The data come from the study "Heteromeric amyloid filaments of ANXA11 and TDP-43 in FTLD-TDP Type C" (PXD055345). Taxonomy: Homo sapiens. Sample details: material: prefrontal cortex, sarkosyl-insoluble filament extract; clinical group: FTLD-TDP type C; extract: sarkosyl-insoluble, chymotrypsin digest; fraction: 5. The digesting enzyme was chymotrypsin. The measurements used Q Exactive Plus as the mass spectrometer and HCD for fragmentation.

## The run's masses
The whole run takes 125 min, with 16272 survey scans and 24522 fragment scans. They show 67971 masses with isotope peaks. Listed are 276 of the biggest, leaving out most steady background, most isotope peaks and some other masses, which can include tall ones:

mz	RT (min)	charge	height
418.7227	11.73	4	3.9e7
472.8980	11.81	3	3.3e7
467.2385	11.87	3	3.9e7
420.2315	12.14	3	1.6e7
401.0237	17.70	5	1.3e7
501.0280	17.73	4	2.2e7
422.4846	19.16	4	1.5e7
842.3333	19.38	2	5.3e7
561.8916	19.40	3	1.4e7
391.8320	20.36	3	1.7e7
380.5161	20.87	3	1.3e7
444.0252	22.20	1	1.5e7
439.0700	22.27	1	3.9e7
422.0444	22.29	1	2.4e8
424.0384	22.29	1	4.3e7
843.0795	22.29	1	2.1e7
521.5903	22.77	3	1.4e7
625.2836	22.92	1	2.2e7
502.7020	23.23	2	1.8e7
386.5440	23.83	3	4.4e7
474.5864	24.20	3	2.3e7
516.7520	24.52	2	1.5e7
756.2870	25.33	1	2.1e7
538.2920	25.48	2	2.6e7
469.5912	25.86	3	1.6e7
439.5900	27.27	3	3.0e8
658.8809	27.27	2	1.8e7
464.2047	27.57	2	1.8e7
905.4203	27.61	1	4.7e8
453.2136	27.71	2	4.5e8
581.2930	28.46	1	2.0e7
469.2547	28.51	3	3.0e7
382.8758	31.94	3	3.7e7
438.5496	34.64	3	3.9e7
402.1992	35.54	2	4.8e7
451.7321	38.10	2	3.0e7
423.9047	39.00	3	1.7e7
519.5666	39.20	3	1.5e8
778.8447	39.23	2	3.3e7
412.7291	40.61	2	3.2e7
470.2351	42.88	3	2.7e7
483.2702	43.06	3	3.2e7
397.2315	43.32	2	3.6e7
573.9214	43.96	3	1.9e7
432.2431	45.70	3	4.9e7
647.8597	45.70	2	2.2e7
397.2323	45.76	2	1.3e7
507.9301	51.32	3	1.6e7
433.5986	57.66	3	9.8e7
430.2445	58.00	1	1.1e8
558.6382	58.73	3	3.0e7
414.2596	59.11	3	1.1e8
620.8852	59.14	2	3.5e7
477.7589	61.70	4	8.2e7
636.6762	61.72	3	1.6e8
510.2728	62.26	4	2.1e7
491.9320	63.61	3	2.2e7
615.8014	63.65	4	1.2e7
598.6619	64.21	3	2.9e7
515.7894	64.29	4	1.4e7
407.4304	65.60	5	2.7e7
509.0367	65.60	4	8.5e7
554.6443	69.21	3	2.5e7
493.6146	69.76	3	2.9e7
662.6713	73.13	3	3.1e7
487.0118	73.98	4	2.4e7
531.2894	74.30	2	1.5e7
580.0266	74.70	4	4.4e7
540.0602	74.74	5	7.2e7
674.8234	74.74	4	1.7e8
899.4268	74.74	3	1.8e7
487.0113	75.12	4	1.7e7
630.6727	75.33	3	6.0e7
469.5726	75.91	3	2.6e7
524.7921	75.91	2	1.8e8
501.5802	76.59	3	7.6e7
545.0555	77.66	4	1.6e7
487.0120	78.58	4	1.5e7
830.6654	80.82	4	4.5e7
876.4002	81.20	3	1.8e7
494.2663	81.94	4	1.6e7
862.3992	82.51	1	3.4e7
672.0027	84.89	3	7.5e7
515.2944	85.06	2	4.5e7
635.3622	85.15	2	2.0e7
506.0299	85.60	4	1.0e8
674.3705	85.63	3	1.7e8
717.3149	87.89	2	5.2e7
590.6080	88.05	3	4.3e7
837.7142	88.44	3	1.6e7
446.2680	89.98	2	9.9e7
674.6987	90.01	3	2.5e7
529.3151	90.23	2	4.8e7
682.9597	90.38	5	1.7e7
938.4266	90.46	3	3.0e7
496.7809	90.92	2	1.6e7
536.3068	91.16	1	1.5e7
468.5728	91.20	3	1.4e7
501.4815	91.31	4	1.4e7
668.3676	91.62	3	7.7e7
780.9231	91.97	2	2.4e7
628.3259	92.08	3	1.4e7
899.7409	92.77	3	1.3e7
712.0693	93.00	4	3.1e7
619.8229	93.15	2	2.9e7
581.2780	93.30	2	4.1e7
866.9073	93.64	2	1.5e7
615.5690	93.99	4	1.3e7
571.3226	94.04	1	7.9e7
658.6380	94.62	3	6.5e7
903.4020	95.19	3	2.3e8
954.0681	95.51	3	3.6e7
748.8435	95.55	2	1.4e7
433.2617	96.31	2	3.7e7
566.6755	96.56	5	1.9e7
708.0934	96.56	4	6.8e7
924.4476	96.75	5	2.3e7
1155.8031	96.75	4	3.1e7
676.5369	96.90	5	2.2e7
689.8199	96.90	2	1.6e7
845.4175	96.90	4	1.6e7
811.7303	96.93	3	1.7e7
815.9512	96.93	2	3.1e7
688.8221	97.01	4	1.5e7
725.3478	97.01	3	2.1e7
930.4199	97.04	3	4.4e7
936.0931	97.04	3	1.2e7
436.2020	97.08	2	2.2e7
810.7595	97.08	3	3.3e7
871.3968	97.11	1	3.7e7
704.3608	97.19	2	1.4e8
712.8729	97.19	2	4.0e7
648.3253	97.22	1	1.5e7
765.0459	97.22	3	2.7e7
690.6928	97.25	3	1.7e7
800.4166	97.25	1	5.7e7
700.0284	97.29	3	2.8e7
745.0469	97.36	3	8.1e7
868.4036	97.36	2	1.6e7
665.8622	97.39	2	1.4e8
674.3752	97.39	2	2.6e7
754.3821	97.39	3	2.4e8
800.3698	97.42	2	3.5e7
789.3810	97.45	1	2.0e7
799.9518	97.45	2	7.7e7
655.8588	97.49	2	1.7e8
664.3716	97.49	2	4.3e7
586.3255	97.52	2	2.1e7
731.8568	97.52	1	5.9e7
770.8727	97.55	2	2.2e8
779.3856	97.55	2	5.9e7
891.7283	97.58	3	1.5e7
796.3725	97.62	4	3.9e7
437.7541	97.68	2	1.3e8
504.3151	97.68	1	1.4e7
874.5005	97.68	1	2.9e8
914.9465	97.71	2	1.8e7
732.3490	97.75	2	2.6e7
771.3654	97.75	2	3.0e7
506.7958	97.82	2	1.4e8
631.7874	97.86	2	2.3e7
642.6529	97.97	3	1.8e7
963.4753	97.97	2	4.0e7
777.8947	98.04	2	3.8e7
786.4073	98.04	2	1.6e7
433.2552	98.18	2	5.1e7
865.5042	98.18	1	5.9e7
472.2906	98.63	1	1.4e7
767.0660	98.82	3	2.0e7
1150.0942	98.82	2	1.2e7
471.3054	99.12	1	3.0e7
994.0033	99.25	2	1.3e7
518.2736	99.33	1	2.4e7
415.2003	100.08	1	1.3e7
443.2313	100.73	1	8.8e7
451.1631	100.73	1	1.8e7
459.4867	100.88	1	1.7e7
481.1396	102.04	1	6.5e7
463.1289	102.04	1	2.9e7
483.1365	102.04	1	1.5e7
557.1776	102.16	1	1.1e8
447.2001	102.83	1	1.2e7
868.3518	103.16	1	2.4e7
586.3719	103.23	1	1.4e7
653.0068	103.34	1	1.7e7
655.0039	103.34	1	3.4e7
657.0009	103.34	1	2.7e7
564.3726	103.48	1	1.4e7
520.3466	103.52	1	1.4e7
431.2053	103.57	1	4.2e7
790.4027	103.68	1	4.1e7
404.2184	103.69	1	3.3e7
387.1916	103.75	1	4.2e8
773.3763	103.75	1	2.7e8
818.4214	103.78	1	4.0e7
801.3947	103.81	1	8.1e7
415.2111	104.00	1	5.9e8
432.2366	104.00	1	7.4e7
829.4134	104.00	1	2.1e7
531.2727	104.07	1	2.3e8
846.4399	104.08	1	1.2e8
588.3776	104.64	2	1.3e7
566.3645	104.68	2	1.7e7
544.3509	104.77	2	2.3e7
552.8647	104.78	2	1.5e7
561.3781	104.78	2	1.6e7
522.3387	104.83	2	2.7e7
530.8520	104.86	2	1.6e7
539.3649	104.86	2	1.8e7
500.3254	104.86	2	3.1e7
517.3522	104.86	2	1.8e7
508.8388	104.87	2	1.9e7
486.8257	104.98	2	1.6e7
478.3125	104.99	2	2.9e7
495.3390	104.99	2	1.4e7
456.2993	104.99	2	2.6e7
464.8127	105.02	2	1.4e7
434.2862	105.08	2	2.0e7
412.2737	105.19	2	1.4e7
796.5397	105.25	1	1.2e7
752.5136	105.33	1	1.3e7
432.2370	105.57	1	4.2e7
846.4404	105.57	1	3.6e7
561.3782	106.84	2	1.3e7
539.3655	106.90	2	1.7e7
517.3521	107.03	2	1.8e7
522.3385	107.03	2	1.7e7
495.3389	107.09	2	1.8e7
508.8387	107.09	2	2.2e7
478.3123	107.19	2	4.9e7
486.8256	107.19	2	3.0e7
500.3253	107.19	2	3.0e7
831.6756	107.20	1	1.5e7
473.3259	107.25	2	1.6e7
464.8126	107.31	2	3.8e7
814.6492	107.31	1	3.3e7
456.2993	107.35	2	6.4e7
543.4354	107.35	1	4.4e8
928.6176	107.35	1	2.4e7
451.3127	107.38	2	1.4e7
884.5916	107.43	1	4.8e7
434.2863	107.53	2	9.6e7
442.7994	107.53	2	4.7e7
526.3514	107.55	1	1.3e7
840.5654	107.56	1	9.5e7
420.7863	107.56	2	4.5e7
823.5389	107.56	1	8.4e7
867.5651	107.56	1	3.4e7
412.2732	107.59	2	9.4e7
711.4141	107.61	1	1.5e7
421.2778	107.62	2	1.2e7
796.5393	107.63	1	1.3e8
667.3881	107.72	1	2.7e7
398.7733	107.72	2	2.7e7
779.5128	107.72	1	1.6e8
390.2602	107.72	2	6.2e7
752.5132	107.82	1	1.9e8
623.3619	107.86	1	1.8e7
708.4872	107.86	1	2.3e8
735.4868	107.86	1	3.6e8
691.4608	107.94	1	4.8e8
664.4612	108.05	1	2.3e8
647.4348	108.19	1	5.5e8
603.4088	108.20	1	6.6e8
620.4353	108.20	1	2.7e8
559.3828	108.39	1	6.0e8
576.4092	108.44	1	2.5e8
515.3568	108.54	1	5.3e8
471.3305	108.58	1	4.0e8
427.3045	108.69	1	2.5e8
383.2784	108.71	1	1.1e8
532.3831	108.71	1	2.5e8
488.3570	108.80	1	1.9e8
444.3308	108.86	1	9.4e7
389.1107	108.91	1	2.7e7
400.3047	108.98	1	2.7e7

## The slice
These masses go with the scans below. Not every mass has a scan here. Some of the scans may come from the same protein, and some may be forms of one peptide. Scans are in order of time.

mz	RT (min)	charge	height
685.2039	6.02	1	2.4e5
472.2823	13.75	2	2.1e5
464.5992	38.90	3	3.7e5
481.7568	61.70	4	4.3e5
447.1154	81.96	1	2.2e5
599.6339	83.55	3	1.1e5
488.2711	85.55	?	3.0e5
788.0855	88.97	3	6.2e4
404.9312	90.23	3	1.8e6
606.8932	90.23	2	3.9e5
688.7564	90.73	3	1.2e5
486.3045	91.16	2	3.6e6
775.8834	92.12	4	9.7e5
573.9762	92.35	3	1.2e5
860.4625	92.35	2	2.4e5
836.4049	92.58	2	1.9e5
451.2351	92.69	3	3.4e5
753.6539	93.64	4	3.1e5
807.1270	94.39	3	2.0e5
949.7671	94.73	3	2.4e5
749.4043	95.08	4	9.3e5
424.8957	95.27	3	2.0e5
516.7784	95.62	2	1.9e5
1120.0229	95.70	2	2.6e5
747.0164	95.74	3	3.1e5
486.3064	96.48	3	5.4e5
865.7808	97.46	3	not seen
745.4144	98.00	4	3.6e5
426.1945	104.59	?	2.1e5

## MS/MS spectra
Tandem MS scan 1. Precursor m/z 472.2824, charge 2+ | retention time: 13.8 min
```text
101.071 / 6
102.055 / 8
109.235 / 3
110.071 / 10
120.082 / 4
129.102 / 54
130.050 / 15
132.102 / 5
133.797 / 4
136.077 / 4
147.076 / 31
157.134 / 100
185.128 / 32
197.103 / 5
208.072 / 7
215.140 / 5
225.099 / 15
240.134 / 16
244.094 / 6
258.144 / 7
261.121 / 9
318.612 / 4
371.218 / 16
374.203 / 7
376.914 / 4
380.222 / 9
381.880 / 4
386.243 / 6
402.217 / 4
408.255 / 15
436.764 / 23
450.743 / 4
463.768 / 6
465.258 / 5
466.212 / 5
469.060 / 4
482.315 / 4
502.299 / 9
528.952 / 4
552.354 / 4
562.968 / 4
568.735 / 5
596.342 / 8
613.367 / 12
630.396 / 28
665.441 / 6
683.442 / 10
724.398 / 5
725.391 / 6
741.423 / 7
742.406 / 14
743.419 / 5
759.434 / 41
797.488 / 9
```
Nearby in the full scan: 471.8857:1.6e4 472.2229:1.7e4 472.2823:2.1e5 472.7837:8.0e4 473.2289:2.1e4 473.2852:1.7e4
Best hit: unidentified

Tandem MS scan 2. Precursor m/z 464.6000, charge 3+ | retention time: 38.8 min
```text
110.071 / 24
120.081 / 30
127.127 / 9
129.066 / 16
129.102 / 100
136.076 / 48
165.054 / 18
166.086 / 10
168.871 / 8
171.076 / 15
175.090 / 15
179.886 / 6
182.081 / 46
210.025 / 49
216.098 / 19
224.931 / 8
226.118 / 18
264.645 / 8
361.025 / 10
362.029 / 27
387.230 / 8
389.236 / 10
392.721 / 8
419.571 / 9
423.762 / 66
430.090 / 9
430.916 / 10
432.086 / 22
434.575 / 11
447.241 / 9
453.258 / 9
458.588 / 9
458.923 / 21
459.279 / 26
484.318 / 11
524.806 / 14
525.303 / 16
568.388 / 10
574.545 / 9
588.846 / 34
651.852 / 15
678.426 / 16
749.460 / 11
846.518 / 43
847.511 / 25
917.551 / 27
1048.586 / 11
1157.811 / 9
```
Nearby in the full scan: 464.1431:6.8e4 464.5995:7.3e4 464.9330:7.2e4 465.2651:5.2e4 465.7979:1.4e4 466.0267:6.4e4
Best hit: TNKMAPALRKVY
Confidence: very strong, 99%
Assigned peaks: 136.076: Imm-Y, 182.081: y1, 216.098: b2, 423.762: y7++, 430.916: y11+++, 458.588: precursor-H2O+++, 458.923: precursor-NH3+++, 459.279: y8++, 524.806: y9++, 525.303: y9++ isotope, 588.846: y10++, 678.426: y5, 749.460: y6, 846.518: y7, 917.551: y8, 1048.586: y9

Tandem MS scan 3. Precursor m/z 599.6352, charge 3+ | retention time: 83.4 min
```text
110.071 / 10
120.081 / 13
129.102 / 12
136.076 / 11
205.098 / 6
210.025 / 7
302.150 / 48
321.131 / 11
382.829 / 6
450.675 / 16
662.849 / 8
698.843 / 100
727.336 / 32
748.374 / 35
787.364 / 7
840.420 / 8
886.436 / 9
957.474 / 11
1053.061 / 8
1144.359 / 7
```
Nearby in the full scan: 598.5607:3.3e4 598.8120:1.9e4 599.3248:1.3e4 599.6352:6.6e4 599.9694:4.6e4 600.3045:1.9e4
Best hit: SARPADEIAVDRDVPW
Confidence: strong, 90%
Assigned peaks: 205.098: y1, 302.150: y2, 698.843: b13++, 727.336: b7, 748.374: b14++, 787.364: y6, 840.420: b8, 886.436: y7, 957.474: y8

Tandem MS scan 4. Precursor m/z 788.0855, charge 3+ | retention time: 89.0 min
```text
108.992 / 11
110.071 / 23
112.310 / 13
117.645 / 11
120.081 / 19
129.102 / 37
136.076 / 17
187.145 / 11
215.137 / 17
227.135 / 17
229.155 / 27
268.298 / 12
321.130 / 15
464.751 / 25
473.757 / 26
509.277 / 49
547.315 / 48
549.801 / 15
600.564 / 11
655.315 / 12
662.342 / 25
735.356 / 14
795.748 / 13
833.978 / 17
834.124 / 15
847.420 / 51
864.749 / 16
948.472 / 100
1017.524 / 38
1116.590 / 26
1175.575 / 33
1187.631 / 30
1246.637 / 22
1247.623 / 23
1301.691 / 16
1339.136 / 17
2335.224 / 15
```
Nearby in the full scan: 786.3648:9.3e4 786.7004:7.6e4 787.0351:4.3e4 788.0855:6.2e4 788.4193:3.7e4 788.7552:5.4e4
Best hit: YRVQNATLAVANITNADSATRL
Confidence: strong, 90%
Assigned peaks: 136.076: Imm-Y, 187.145: internal TL-CO, 215.137: internal TL, 464.751: b8-H2O++, 473.757: b8++, 509.277: b9++, 547.315: y5, 549.801: b10-H2O++, 662.342: y6, 847.420: y8, 948.472: y9, 1187.631: b11, 1246.637: y12, 1301.691: b12

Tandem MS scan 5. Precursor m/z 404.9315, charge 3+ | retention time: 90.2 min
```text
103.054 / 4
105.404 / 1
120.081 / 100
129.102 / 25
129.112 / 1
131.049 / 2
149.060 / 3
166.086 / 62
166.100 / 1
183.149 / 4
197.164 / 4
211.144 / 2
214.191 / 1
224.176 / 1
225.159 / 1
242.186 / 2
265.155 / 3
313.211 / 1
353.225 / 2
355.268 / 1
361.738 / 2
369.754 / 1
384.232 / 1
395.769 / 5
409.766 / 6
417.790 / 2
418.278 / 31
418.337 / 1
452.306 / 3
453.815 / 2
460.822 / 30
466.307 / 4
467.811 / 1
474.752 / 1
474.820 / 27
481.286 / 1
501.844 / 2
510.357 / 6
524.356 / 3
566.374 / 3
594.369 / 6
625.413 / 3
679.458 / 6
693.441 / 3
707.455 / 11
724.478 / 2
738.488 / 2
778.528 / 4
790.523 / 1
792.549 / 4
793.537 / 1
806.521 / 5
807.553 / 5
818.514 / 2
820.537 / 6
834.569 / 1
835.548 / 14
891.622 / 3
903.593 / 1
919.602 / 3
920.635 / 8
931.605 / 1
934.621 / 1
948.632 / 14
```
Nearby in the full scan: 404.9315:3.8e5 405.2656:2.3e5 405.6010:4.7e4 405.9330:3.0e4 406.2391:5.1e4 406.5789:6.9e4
Best hit: KLINRPIIVF
Confidence: very strong, 99%
Assigned peaks: 120.081: Imm-F, 129.112: Imm-R, 166.086: y1, 183.149: internal PI-CO, 211.144: internal PI, 214.191: a2, 224.176: b2-H2O, 225.159: b2-NH3, 242.186: b2, 265.155: y2, 313.211: b5++, 353.225: b6-NH3++, 355.268: b3, 361.738: b6++, 384.232: internal INR, 409.766: b7-NH3++, 418.278: b7++, 466.307: b8-NH3++, 474.820: b8++, 481.286: internal INRP, 524.356: b9++, 625.413: b5, 807.553: a7, 818.514: b7-NH3, 835.548: b7, 920.635: a8, 931.605: b8-NH3, 948.632: b8

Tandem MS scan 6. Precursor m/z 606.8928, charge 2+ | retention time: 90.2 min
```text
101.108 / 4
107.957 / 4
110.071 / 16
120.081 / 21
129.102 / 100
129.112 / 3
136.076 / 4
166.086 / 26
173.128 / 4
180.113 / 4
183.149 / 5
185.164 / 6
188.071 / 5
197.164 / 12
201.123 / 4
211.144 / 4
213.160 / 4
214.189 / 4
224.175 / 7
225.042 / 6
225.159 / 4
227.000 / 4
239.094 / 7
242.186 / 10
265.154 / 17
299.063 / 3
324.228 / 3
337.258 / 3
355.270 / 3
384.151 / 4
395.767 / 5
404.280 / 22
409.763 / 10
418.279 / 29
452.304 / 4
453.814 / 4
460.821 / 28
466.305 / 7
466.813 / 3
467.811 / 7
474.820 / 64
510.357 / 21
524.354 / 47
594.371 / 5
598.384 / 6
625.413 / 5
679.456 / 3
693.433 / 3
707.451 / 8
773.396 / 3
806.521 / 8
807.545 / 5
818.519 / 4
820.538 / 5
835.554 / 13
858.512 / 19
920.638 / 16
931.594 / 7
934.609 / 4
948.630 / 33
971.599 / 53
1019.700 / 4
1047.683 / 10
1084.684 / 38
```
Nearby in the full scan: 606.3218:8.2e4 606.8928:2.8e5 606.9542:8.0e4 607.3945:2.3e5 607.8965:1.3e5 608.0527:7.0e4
The same neutral mass as scan 5, at another charge and at about the same time. Shared peaks include scan 5's b5, b7, b7++, b8, b8++, b9++, y1 and y2.
Best hit: KLINRPIIVF
Confidence: very strong, 99%
Assigned peaks: 101.108: a1, 120.081: Imm-F, 129.112: Imm-R, 166.086: y1, 183.149: internal PI-CO, 185.164: internal IV-CO, 211.144: internal PI, 213.160: internal IV, 214.189: a2, 224.175: b2-H2O, 225.159: b2-NH3, 242.186: b2, 265.154: y2, 324.228: internal PII, 337.258: b3-H2O, 355.270: b3, 409.763: b7-NH3++, 418.279: b7++, 466.305: b8-NH3++, 474.820: b8++, 524.354: b9++, 598.384: precursor-NH3++, 625.413: b5, 818.519: b7-NH3, 835.554: b7, 858.512: y7, 920.638: a8, 948.630: b8, 971.599: y8, 1084.684: y9

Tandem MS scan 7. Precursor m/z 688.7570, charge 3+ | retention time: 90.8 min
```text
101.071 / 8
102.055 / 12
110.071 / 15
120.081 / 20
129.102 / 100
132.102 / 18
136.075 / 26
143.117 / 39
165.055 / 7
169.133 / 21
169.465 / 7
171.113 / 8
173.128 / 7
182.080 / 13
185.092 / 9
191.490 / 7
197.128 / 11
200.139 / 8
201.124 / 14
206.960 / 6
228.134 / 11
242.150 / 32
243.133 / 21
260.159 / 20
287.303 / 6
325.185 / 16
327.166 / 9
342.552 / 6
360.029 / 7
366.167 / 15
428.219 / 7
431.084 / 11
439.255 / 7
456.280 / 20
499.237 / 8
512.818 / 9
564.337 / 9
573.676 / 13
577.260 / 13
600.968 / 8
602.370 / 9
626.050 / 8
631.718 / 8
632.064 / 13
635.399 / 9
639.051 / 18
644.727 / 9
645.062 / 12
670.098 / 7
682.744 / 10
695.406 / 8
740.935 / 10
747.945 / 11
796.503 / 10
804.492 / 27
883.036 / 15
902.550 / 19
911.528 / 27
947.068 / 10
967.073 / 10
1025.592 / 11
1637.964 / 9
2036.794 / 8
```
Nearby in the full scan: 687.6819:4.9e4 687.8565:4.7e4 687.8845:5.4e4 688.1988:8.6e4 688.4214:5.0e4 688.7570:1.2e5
Best hit: GIKVERVEIKDVKLPVQL picked at isotope +1
Confidence: strong, 90%
Assigned peaks: 101.071: Imm-Q, 102.055: Imm-E, 132.102: y1, 143.117: a2, 171.113: b2, 242.150: y2-H2O, 243.133: y2-NH3, 260.159: y2, 325.185: internal PVQ, 439.255: y4-NH3, 456.280: y4, 512.818: b9++, 631.718: y16+++, 682.744: precursor-NH3+++, 747.945: b13++, 804.492: b14++, 883.036: y15++, 902.550: b16++, 911.528: b8, 947.068: y16++

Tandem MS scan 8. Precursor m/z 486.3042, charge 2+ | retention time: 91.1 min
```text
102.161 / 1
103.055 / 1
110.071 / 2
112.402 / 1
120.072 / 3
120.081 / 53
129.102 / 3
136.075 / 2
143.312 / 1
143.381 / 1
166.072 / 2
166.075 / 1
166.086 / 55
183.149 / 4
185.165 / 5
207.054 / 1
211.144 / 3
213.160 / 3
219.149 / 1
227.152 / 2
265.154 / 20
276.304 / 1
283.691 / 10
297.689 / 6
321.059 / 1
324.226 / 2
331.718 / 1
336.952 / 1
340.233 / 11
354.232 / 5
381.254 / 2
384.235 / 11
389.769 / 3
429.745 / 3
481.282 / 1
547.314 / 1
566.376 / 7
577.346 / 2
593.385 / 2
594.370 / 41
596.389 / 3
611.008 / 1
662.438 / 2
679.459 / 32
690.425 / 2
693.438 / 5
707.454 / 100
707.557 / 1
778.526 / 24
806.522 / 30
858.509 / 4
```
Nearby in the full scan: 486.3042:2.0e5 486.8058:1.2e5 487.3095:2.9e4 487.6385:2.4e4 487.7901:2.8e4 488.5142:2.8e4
Against scan 6, the neutral mass is about 241.18 Da lighter. Recurring here: that scan's y1, y2 and y7. Shifted by that mass, divided by the ion's charge: that scan's b5 to 384.235 (b3 here), b7 to 594.370 (b5 here), b7++ to 297.689 (b5++ here), b8 to 707.454 (b6 here), b8++ to 354.232 (b6++ here).
Best hit: INRPIIVF
Confidence: very strong, 99%
Assigned peaks: 120.081: Imm-F, 166.086: y1, 183.149: internal PI-CO, 185.165: internal IV-CO, 211.144: internal PI, 213.160: internal IV, 265.154: y2, 297.689: b5++, 324.226: internal PII, 354.232: b6++, 384.235: b3, 481.282: b4, 566.376: a5, 577.346: b5-NH3, 594.370: b5, 679.459: a6, 690.425: b6-NH3, 707.454: b6, 778.526: a7, 806.522: b7, 858.509: y7

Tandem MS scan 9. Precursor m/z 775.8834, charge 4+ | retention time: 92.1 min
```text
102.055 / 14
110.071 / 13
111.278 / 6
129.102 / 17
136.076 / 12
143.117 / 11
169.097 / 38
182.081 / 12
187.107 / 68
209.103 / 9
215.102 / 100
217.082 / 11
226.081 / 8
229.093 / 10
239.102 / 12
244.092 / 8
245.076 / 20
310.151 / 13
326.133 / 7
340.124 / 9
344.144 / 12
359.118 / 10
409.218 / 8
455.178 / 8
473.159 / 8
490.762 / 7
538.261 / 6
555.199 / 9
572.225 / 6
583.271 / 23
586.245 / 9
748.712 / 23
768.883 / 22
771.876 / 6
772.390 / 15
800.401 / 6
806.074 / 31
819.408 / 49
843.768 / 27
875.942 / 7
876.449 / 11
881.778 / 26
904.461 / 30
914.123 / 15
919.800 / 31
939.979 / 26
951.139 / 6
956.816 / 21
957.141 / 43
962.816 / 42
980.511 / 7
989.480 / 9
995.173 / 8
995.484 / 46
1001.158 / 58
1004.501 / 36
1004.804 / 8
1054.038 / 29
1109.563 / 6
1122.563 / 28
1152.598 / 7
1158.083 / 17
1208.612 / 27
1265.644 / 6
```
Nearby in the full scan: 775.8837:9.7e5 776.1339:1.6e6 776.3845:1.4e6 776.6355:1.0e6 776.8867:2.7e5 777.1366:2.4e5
Best hit: VDENNLTAHVEAGITGQELERQLKESGY
Confidence: very strong, 99%
Assigned peaks: 102.055: Imm-E, 110.071: Imm-H, 136.076: Imm-Y, 182.081: y1, 187.107: a2, 209.103: internal AH, 215.102: b2, 217.082: internal ES, 226.081: internal EN-H2O, 229.093: internal NN, 239.102: y2, 244.092: internal EN, 245.076: internal DE, 310.151: internal TAH, 326.133: y3, 344.144: b3, 359.118: internal DEN, 409.218: internal TAHV, 455.178: y4, 473.159: internal DENN, 490.762: y8++, 538.261: b10-H2O++, 555.199: b5-NH3, 572.225: b5, 583.271: y5, 748.712: y20+++, 768.883: y13++, 772.390: y21+++, 806.074: y22+++, 819.408: y14++, 843.768: y23+++, 875.942: y15++, 876.449: y15++ isotope, 881.778: y24+++, 904.461: y16++, 919.800: y25+++, 939.979: y17++, 962.816: y26+++, 980.511: y8, 1001.158: y27+++, 1004.501: y18++, 1054.038: y19++, 1109.563: y9, 1122.563: y20++, 1158.083: y21++, 1208.612: y22++

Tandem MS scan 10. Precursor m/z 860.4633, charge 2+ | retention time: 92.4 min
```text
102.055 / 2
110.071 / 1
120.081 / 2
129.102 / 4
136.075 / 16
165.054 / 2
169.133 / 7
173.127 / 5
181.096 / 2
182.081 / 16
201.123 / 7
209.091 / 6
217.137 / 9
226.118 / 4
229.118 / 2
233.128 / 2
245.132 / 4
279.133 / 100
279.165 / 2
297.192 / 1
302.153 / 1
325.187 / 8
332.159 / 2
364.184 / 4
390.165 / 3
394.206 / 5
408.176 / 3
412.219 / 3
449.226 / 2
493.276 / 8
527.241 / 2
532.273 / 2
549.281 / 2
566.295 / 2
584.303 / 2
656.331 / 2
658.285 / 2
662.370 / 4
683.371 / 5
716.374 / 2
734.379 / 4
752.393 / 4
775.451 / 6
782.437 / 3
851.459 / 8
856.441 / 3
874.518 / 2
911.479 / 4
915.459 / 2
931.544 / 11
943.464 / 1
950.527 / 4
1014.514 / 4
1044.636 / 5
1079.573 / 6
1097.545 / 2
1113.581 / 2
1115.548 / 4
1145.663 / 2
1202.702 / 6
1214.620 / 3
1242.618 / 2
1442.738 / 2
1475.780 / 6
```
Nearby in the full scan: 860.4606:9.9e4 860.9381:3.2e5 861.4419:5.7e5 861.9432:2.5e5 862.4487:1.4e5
Best hit: IMGSEGTLGVITEATIK
Confidence: very strong, 99%
Assigned peaks: 102.055: Imm-E, 129.102: y1-H2O, 217.137: a2, 245.132: b2, 302.153: b3, 658.285: b7-H2O, 662.370: y6, 775.451: y7, 851.459: precursor-H2O++, 874.518: y8, 931.544: y9, 1044.636: y10, 1145.663: y11, 1202.702: y12, 1442.738: b15-H2O, 1475.780: y15

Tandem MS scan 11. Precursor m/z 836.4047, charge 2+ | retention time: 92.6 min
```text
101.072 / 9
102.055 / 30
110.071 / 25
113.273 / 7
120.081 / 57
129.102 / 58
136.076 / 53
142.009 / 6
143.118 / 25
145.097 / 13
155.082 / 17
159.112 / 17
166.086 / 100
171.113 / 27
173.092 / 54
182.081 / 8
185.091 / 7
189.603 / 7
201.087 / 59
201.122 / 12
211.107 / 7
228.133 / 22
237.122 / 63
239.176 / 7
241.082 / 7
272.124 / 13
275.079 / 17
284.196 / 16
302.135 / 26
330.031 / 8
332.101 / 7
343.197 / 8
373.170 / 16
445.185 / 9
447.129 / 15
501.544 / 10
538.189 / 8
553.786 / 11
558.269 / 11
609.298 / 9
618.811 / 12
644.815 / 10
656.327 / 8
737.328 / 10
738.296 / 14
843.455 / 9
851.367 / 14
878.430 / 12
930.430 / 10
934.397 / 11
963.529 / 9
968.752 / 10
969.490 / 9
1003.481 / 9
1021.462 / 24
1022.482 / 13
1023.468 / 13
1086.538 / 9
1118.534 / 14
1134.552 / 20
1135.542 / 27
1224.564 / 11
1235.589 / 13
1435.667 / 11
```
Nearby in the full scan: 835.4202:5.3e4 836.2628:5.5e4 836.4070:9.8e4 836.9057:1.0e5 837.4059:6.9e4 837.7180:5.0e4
Best hit: GLINC[Carbamidomethyl]GN[Deamidated]KYLTAEAF
Confidence: moderate, 75%
Competing matches: GLIN[Deamidated]C[Carbamidomethyl]GNKYLTAEAF, very weak, 10%
The site of the modification is ambiguous.
Assigned peaks under the best match: 102.055: Imm-E, 120.081: Imm-F, 136.076: Imm-Y, 143.118: a2, 166.086: y1, 171.113: b2, 237.122: y2, 272.124: internal AEA, 284.196: b3, 302.135: internal TAE, 332.101: internal NC[Carbamidomethyl]G, 373.170: internal TAEA, 445.185: internal INC[Carbamidomethyl]G, 447.129: internal NC[Carbamidomethyl]GN[Deamidated], 558.269: b5, 609.298: b11-H2O++, 644.815: b12-H2O++, 1003.481: b9-H2O, 1021.462: b9, 1134.552: b10, 1235.589: b11, 1435.667: b13

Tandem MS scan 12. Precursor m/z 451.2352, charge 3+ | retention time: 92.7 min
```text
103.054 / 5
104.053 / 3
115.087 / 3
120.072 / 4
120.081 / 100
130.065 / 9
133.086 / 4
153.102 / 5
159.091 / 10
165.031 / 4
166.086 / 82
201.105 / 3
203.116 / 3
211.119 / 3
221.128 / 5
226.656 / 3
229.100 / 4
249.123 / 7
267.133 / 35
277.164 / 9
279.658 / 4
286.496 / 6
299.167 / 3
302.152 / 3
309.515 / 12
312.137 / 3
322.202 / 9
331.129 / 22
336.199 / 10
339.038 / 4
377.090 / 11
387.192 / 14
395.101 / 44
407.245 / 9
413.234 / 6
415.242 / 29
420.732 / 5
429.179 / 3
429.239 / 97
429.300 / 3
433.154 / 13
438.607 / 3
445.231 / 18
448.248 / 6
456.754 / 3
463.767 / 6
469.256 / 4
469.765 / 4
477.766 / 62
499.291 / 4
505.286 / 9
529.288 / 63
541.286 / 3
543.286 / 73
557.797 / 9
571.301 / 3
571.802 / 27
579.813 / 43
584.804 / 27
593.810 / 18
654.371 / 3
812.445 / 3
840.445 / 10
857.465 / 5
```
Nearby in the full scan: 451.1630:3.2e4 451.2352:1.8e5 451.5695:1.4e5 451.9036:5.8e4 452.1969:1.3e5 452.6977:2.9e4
Best hit: ARRSSLWPMTF
Confidence: very strong, 98%
Assigned peaks: 104.053: Imm-M, 120.081: Imm-F, 159.091: Imm-W, 166.086: y1, 201.105: internal PM-CO, 211.119: b2-NH3, 229.100: internal PM, 249.123: y2-H2O, 267.133: y2, 279.658: b5++, 336.199: b6++, 429.239: b7++, 445.231: precursor-H2O+++, 469.256: b8-NH3++, 477.766: b8++, 541.286: b5-NH3, 543.286: b9++, 584.804: b10-H2O++, 593.810: b10++, 654.371: b6-NH3, 840.445: b7-NH3, 857.465: b7

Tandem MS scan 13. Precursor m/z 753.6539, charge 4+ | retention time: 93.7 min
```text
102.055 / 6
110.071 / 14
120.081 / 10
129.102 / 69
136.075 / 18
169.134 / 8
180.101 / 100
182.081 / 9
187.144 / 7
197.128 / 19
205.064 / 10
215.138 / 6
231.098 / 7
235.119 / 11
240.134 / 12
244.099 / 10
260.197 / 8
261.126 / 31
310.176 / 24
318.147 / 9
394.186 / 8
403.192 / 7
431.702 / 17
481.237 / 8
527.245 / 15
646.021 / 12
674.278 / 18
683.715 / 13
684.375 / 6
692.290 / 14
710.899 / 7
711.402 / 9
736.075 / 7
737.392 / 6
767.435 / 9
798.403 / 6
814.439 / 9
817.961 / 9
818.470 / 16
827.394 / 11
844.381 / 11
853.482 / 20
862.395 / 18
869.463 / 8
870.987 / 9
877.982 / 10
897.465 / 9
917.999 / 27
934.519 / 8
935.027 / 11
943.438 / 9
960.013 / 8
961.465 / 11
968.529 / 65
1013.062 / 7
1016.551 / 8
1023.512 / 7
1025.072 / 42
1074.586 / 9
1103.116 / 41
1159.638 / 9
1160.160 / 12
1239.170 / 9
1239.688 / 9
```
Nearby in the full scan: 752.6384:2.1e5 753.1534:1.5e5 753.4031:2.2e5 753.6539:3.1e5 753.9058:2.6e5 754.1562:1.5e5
Best hit: IM[Oxidation]GSEGTLGVITEATIKIRPVPEYQKY picked at isotope +2
Confidence: very strong, 99%
Assigned peaks: 102.055: Imm-E, 136.075: Imm-Y, 182.081: y1, 187.144: internal TL-CO, 197.128: b2-CH4SO, 205.064: internal M[Oxidation]G, 215.138: internal TL, 231.098: internal TE, 261.126: b2, 310.176: y2, 318.147: b3, 527.245: b6-CH4SO, 646.021: y16+++, 674.278: b7-H2O, 683.715: y17+++, 692.290: b7, 710.899: y11++, 711.402: y11++ isotope, 767.435: y12++, 817.961: y13++, 827.394: y6, 844.381: b9-H2O, 853.482: y14++, 862.395: b9, 897.465: b10-CH4SO, 917.999: y15++, 960.013: y16-NH3++, 961.465: b10, 968.529: y16++, 1016.551: y17-NH3++, 1023.512: y8, 1025.072: y17++, 1103.116: y19++

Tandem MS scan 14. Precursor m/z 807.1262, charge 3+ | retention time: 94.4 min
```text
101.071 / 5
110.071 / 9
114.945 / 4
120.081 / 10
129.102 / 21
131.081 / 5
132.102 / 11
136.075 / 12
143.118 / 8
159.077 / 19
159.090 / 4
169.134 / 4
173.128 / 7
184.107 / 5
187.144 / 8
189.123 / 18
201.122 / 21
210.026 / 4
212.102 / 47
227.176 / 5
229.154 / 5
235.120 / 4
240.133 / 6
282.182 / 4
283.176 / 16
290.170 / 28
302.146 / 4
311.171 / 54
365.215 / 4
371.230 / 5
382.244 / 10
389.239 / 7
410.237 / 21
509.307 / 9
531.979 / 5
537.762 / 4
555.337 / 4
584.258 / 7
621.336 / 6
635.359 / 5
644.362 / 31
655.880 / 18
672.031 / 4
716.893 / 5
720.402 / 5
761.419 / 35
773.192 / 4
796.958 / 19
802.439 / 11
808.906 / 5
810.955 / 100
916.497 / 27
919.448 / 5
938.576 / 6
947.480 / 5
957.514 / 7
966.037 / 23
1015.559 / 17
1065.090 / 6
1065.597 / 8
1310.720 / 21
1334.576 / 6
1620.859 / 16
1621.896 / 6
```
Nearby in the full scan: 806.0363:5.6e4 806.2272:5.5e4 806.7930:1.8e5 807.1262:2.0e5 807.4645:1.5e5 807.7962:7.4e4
Best hit: KEALLGRVAVSADPNVPNVVVTGL picked at isotope +1
Confidence: strong, 90%
Assigned peaks: 131.081: internal SA-CO, 132.102: y1, 159.077: internal SA, 173.128: internal VT-CO, 184.107: internal PN-CO, 189.123: y2, 201.122: internal VT, 212.102: internal PN, 227.176: internal LL, 240.133: b2-H2O, 290.170: y3, 311.171: b3-H2O, 371.230: y4-H2O, 389.239: y4, 410.237: internal VPNV, 509.307: internal PNVVV, 621.336: internal PNVPNV, 655.880: b13++, 761.419: b15++, 802.439: b16-NH3++, 810.955: b16++, 916.497: b18++, 938.576: b9, 957.514: b19-NH3++, 966.037: b19++

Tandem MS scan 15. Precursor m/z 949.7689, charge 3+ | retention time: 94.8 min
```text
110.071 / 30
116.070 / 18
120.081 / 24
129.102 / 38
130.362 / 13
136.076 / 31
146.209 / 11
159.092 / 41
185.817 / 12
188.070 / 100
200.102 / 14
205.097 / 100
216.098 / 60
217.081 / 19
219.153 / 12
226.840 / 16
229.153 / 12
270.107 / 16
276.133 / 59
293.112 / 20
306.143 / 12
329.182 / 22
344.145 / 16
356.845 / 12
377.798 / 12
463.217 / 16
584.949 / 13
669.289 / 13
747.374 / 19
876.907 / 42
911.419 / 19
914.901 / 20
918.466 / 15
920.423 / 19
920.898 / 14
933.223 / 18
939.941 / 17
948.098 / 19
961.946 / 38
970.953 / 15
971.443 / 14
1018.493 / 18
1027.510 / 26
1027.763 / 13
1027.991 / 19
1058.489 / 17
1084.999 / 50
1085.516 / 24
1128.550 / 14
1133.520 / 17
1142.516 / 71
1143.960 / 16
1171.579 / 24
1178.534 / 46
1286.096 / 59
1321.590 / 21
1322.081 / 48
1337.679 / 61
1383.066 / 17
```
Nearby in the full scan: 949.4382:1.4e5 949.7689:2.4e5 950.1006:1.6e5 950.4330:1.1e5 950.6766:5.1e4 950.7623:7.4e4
Best hit: SQILSDREEIAHNMQSTLDDATDAW picked at isotope +1
Confidence: very strong, 99%
Assigned peaks: 110.071: Imm-H, 159.092: Imm-W, 205.097: y1, 216.098: b2, 217.081: internal TD, 276.133: y2, 329.182: b3, 344.145: internal LDD, 747.374: b13++, 876.907: b15++, 911.419: b16-H2O++, 920.423: b16++, 961.946: b17-H2O++, 970.953: b17++, 1018.493: b18-H2O++, 1027.510: b18++, 1058.489: b9, 1084.999: b19++, 1133.520: b20-H2O++, 1142.516: b20++, 1171.579: b10, 1286.096: b23++, 1321.590: b24++, 1322.081: b24++ isotope

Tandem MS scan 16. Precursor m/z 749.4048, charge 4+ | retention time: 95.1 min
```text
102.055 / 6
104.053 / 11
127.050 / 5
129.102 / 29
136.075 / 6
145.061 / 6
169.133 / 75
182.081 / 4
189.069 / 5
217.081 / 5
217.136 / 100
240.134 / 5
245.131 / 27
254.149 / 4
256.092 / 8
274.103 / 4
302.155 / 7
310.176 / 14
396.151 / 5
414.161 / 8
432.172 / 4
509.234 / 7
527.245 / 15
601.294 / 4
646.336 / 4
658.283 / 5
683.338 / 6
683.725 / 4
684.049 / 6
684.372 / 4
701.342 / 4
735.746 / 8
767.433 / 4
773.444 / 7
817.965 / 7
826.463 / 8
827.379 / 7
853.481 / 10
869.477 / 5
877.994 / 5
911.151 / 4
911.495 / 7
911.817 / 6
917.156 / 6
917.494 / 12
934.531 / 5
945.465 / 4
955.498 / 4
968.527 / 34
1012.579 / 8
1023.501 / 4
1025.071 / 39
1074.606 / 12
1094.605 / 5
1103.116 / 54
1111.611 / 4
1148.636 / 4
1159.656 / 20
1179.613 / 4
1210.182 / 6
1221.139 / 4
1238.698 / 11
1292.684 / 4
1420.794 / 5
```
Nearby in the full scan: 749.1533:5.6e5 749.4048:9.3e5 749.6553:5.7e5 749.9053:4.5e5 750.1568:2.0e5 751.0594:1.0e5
Best hit: IMGSEGTLGVITEATIKIRPVPEYQKY picked at isotope +1
Confidence: very strong, 99%
Assigned peaks: 102.055: Imm-E, 104.053: Imm-M, 127.050: internal GS-H2O, 136.075: Imm-Y, 145.061: internal GS, 182.081: y1, 189.069: internal MG, 217.081: internal SE, 217.136: a2, 245.131: b2, 256.092: internal GSE-H2O, 274.103: internal GSE, 302.155: b3, 310.176: y2, 601.294: y4, 658.283: b7-H2O, 735.746: y19+++, 767.433: y12++, 773.444: y20+++, 817.965: y13++, 853.481: y14++, 917.156: y25+++, 917.494: y25+++ isotope, 945.465: b10, 968.527: y16++, 1023.501: y8, 1025.071: y17++, 1074.606: y18++, 1094.605: y19-NH3++, 1103.116: y19++, 1159.656: y20++, 1179.613: y9, 1210.182: y21++, 1238.698: y22++, 1292.684: y10, 1420.794: y11

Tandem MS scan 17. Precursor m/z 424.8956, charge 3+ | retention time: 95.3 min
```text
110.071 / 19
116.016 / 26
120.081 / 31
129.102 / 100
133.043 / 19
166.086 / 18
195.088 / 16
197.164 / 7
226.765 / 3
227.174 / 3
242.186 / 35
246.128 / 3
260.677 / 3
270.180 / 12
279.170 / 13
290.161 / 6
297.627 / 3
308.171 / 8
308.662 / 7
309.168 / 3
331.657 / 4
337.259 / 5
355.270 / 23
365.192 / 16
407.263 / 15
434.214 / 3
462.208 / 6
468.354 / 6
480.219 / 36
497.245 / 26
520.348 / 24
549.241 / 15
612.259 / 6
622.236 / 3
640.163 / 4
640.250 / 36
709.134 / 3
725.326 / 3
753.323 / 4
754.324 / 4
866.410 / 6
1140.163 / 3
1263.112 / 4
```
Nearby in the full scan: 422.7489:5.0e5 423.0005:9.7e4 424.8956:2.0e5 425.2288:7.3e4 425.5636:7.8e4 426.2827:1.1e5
Best hit: HGLGDC[Carbamidomethyl]IIKIF
Confidence: very strong, 99%
Assigned peaks: 110.071: Imm-H, 120.081: Imm-F, 133.043: Imm-C(cam), 166.086: y1, 195.088: b2, 227.174: internal II, 242.186: internal IK, 260.677: y4++, 279.170: y2, 290.161: b3-H2O, 308.171: b3, 355.270: internal IIK, 365.192: b4, 407.263: y3, 462.208: b5-H2O, 468.354: internal IIKI, 480.219: b5, 520.348: y4, 612.259: a6, 622.236: b6-H2O, 640.250: b6, 866.410: b8

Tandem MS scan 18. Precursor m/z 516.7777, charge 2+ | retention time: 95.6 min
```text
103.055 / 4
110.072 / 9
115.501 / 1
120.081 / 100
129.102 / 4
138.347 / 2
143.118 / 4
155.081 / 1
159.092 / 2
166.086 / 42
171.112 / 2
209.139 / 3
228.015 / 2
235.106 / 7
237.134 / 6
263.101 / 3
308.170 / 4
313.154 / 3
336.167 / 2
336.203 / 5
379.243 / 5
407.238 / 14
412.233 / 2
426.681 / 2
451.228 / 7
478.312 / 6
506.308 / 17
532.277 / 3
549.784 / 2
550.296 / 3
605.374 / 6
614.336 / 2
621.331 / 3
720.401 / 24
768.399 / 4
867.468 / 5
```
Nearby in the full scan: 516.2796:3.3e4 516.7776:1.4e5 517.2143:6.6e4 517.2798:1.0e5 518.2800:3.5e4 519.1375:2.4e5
Best hit: VAVHVVDFF
Confidence: strong, 95%
Assigned peaks: 110.072: Imm-H, 120.081: Imm-F, 143.118: a2, 166.086: y1, 171.112: b2, 209.139: internal VH-CO, 235.106: internal DF-CO, 237.134: internal VH, 263.101: internal DF, 308.170: internal AVH, 313.154: y2, 336.203: internal VHV, 379.243: a4, 407.238: b4, 451.228: internal HVVD, 478.312: a5, 506.308: b5, 605.374: b6, 720.401: b7, 867.468: b8

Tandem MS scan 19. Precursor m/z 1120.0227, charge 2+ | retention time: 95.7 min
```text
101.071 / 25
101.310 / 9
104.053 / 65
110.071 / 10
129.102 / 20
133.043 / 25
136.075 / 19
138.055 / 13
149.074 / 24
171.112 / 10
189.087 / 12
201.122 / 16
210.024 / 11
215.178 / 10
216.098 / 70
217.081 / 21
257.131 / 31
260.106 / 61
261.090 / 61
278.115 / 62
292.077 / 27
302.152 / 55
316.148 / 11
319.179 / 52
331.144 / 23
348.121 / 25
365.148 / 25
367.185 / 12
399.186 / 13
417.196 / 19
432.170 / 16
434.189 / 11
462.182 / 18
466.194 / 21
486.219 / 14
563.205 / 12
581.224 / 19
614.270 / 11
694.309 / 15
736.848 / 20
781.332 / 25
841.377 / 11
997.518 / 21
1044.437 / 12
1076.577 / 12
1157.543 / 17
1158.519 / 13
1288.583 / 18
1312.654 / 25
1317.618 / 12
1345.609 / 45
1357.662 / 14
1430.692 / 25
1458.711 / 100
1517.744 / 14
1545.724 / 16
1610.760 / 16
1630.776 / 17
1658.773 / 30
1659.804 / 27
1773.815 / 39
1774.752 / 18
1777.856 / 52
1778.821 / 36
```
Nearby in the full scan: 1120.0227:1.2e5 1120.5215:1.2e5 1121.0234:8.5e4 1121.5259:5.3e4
Best hit: GLMC[Carbamidomethyl]PADETRTIISLDTSQM
Confidence: very strong, 99%
Assigned peaks: 101.071: Imm-Q, 104.053: Imm-M, 133.043: Imm-C(cam), 171.112: b2, 260.106: y2-H2O, 261.090: y2-NH3, 278.115: y2, 302.152: b3, 316.148: internal SLD, 348.121: y3-NH3, 365.148: y3, 417.196: internal SLDT, 432.170: internal DTSQ, 434.189: a4, 462.182: b4, 466.194: y4, 563.205: y5-H2O, 581.224: y5, 694.309: y6, 781.332: y7, 1317.618: a12, 1345.609: b12, 1458.711: b13, 1517.744: a14, 1545.724: b14, 1777.856: y16

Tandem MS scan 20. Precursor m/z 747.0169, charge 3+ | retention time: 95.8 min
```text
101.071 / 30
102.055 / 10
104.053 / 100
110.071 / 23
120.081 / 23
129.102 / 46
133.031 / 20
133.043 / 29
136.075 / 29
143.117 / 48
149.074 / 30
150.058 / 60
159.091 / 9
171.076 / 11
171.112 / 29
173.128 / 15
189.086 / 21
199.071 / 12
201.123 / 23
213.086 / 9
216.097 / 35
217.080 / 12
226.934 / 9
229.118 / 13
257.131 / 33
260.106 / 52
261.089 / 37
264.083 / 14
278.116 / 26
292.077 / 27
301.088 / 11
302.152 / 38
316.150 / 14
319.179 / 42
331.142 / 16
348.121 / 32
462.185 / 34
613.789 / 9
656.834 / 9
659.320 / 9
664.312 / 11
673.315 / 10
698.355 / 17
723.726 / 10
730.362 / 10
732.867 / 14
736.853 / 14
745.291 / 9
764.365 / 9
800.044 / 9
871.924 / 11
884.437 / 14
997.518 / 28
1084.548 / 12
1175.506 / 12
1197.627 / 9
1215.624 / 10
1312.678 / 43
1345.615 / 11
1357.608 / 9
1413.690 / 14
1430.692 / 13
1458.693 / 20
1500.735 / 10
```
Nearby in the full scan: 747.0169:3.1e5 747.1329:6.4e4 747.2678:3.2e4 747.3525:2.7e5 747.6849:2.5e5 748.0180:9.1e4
The same neutral mass as scan 19, in a different charge state and at about the same time. Shared peaks include scan 19's b2, b3, b4, b12, b13 and y2.
Best hit: GLMC[Carbamidomethyl]PADETRTIISLDTSQM
Confidence: strong, 90%
Assigned peaks: 101.071: Imm-Q, 102.055: Imm-E, 104.053: Imm-M, 133.043: Imm-C(cam), 143.117: a2, 150.058: y1, 171.112: b2, 260.106: y2-H2O, 261.089: y2-NH3, 278.116: y2, 302.152: b3, 316.150: internal SLD, 348.121: y3-NH3, 462.185: b4, 664.312: b12-H2O++, 673.315: b12++, 745.291: b7, 764.365: b14-H2O++, 1345.615: b12, 1458.693: b13

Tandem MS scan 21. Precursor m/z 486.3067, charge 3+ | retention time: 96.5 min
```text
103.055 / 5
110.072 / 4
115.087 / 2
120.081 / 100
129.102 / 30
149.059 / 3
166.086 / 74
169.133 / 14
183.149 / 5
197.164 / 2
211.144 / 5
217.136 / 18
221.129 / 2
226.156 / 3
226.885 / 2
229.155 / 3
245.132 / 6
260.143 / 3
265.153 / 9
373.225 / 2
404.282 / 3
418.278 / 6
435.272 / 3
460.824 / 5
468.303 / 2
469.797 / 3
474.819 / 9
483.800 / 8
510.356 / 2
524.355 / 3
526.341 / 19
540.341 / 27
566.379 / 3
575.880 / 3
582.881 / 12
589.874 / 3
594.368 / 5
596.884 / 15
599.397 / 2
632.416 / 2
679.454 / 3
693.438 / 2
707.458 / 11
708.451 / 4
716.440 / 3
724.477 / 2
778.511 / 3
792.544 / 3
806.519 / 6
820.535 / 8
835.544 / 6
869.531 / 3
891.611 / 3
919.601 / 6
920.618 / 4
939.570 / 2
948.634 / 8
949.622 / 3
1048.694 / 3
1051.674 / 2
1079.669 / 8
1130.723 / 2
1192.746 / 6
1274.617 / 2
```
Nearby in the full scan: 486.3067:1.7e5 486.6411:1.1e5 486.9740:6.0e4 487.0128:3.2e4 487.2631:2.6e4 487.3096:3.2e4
Compared with scan 5, this peptide measures about 244.13 Da heavier. Recurring here: that scan's y1 and y2. Shifted by that mass, divided by the ion's charge: scan 5's b3 to 599.397 (b5 here), b5 to 869.531 (b7 here), b5++ to 435.272 (b7++ here), b6++ to 483.800 (b8++ here), b7 to 1079.669 (b9 here).
Best hit: LMKLINRPIIVF
Confidence: very strong, 99%
Assigned peaks: 120.081: Imm-F, 166.086: y1, 183.149: internal PI-CO, 211.144: internal PI, 217.136: a2, 245.132: b2, 260.143: internal MK, 265.153: y2, 373.225: b3, 435.272: b7++, 468.303: b4-H2O, 483.800: b8++, 540.341: b9++, 596.884: b10++, 599.397: b5, 869.531: b7, 1051.674: a9, 1079.669: b9, 1192.746: b10

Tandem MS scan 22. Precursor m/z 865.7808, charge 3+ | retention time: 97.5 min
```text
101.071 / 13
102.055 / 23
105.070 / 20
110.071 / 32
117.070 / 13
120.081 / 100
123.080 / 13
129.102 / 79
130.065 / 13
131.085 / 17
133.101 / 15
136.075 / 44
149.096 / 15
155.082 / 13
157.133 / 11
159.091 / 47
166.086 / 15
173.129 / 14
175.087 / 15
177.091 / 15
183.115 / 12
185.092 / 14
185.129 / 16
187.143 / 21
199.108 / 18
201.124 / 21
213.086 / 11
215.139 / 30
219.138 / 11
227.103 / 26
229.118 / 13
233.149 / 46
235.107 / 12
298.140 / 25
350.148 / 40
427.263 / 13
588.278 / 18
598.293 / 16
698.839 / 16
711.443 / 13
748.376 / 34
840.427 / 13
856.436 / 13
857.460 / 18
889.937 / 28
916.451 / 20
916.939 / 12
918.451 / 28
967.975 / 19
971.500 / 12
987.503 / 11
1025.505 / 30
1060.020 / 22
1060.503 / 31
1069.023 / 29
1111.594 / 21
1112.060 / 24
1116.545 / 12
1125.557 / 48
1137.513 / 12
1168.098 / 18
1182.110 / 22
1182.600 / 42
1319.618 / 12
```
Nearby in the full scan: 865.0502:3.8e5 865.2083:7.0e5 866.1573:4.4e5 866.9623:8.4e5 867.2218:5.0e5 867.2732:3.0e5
Against scan 3, this peptide measures about 798.44 Da heavier. The peaks in common include scan 3's b8, b13++ and b14++.
Best hit: SARPADEIAVDRDVPWGVDSLITL
Confidence: strong, 90%
Assigned peaks: 102.055: Imm-E, 159.091: Imm-W, 215.139: y2-H2O, 233.149: y2, 598.293: b6, 698.839: b13++, 748.376: b14++, 840.427: b8, 889.937: b16++, 918.451: b17++, 967.975: b18++, 1025.505: b19++, 1060.020: b20-H2O++, 1060.503: b20-NH3++, 1069.023: b20++, 1116.545: b21-H2O++, 1125.557: b11, 1182.110: b22++

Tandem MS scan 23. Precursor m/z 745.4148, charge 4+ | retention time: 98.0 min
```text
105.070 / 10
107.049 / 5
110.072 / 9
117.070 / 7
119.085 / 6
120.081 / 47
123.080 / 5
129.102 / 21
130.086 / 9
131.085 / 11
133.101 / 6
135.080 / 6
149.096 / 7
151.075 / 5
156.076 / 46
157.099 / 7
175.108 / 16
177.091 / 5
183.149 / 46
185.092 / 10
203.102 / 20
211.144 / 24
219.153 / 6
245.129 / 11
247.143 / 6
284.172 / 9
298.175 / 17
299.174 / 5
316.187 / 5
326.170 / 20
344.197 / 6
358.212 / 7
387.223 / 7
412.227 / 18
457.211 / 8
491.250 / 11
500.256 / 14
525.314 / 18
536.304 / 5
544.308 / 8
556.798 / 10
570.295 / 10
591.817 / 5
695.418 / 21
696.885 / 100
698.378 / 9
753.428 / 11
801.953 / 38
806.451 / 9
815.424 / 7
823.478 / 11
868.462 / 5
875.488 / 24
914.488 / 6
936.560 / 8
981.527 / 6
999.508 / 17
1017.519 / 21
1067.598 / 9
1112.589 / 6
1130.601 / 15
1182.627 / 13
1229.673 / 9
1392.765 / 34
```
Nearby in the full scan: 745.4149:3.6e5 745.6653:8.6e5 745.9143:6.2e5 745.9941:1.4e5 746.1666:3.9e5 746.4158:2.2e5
Best hit: TTIAAEKNSTIVFPLPIDMLQGIIGAKH
Confidence: very strong, 99%
Assigned peaks: 110.072: Imm-H, 120.081: Imm-F, 156.076: y1, 175.108: a2, 183.149: internal PL-CO, 185.092: b2-H2O, 203.102: b2, 211.144: internal PL, 245.129: internal FP, 247.143: internal VF, 284.172: y2, 298.175: b3-H2O, 316.187: b3, 326.170: internal PID, 344.197: internal VFP, 358.212: internal FPL, 387.223: b4, 412.227: y4, 457.211: internal PIDM, 500.256: b10-H2O++, 525.314: y5, 536.304: internal PLPID, 556.798: b11-H2O++, 570.295: internal PIDML, 591.817: y11++, 695.418: y7, 696.885: y13++, 753.428: y14++, 801.953: y15++, 806.451: y8-NH3, 823.478: y8, 875.488: y16++, 936.560: y9, 999.508: b10-H2O, 1017.519: b10, 1067.598: y10, 1112.589: b11-H2O, 1130.601: b11, 1182.627: y11, 1229.673: b12, 1392.765: y13

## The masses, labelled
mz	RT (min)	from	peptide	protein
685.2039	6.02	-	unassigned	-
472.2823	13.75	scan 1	unassigned	-
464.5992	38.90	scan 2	TNKMAPALRKVY	NDUFS7
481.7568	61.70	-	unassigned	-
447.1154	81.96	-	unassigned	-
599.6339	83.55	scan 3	SARPADEIAVDRDVPW	FSCN1
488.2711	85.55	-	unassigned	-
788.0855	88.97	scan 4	YRVQNATLAVANITNADSATRL	STOM
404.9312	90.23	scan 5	KLINRPIIVF	FSCN1
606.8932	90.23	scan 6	KLINRPIIVF	FSCN1
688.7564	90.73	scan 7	GIKVERVEIKDVKLPVQL picked at isotope +1	STOM
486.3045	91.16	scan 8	INRPIIVF	FSCN1
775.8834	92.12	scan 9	VDENNLTAHVEAGITGQELERQLKESGY	AGPS
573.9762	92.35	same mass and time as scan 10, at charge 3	IMGSEGTLGVITEATIK	AGPS
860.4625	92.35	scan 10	IMGSEGTLGVITEATIK	AGPS
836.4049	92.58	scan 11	GLINC[Carbamidomethyl]GN[Deamidated]KYLTAEAF (site uncertain)	FSCN1
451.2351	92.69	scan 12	ARRSSLWPMTF	NDUFS7
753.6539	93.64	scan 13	IM[Oxidation]GSEGTLGVITEATIKIRPVPEYQKY picked at isotope +2	AGPS
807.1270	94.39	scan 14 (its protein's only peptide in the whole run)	KEALLGRVAVSADPNVPNVVVTGL picked at isotope +1	ARHGDIA (rests on one peptide)
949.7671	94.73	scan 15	SQILSDREEIAHNMQSTLDDATDAW picked at isotope +1	STOM
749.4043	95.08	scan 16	IMGSEGTLGVITEATIKIRPVPEYQKY picked at isotope +1	AGPS
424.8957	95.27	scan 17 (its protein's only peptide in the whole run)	HGLGDC[Carbamidomethyl]IIKIF	SLC25A4 (rests on one peptide)
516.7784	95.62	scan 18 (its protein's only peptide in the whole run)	VAVHVVDFF	MOB3B (or a close relative) (rests on one peptide)
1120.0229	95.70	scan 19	GLMC[Carbamidomethyl]PADETRTIISLDTSQM	AGPS
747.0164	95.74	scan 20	GLMC[Carbamidomethyl]PADETRTIISLDTSQM	AGPS
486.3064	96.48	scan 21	LMKLINRPIIVF	FSCN1
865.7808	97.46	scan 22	SARPADEIAVDRDVPWGVDSLITL	FSCN1
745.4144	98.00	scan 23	TTIAAEKNSTIVFPLPIDMLQGIIGAKH	STOM
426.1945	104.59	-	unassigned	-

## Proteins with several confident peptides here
- Scans 2 and 12: 2 peptides of NADH dehydrogenase [ubiquinone] iron-sulfur protein 7, mitochondrial (NDUFS7, O75251). These scans cover residues 74-84 and 127-138 of its 213 residues.
- Scans 3, 5, 6, 8, 11, 21 and 22: 6 peptides of Fascin (FSCN1, Q16658). These scans cover residues 15-29, 156-179 and 377-388 of its 493 residues.
- Scans 4, 7, 15 and 23: 4 peptides of Stomatin (STOM, P27105). These scans cover residues 124-145, 161-203 and 257-284 of its 288 residues.
- Scans 9, 10, 13, 16, 19 and 20: 4 peptides of Alkyldihydroxyacetonephosphate synthase, peroxisomal (AGPS, O00116). These scans cover residues 244-263, 269-296 and 364-390 of its 658 residues.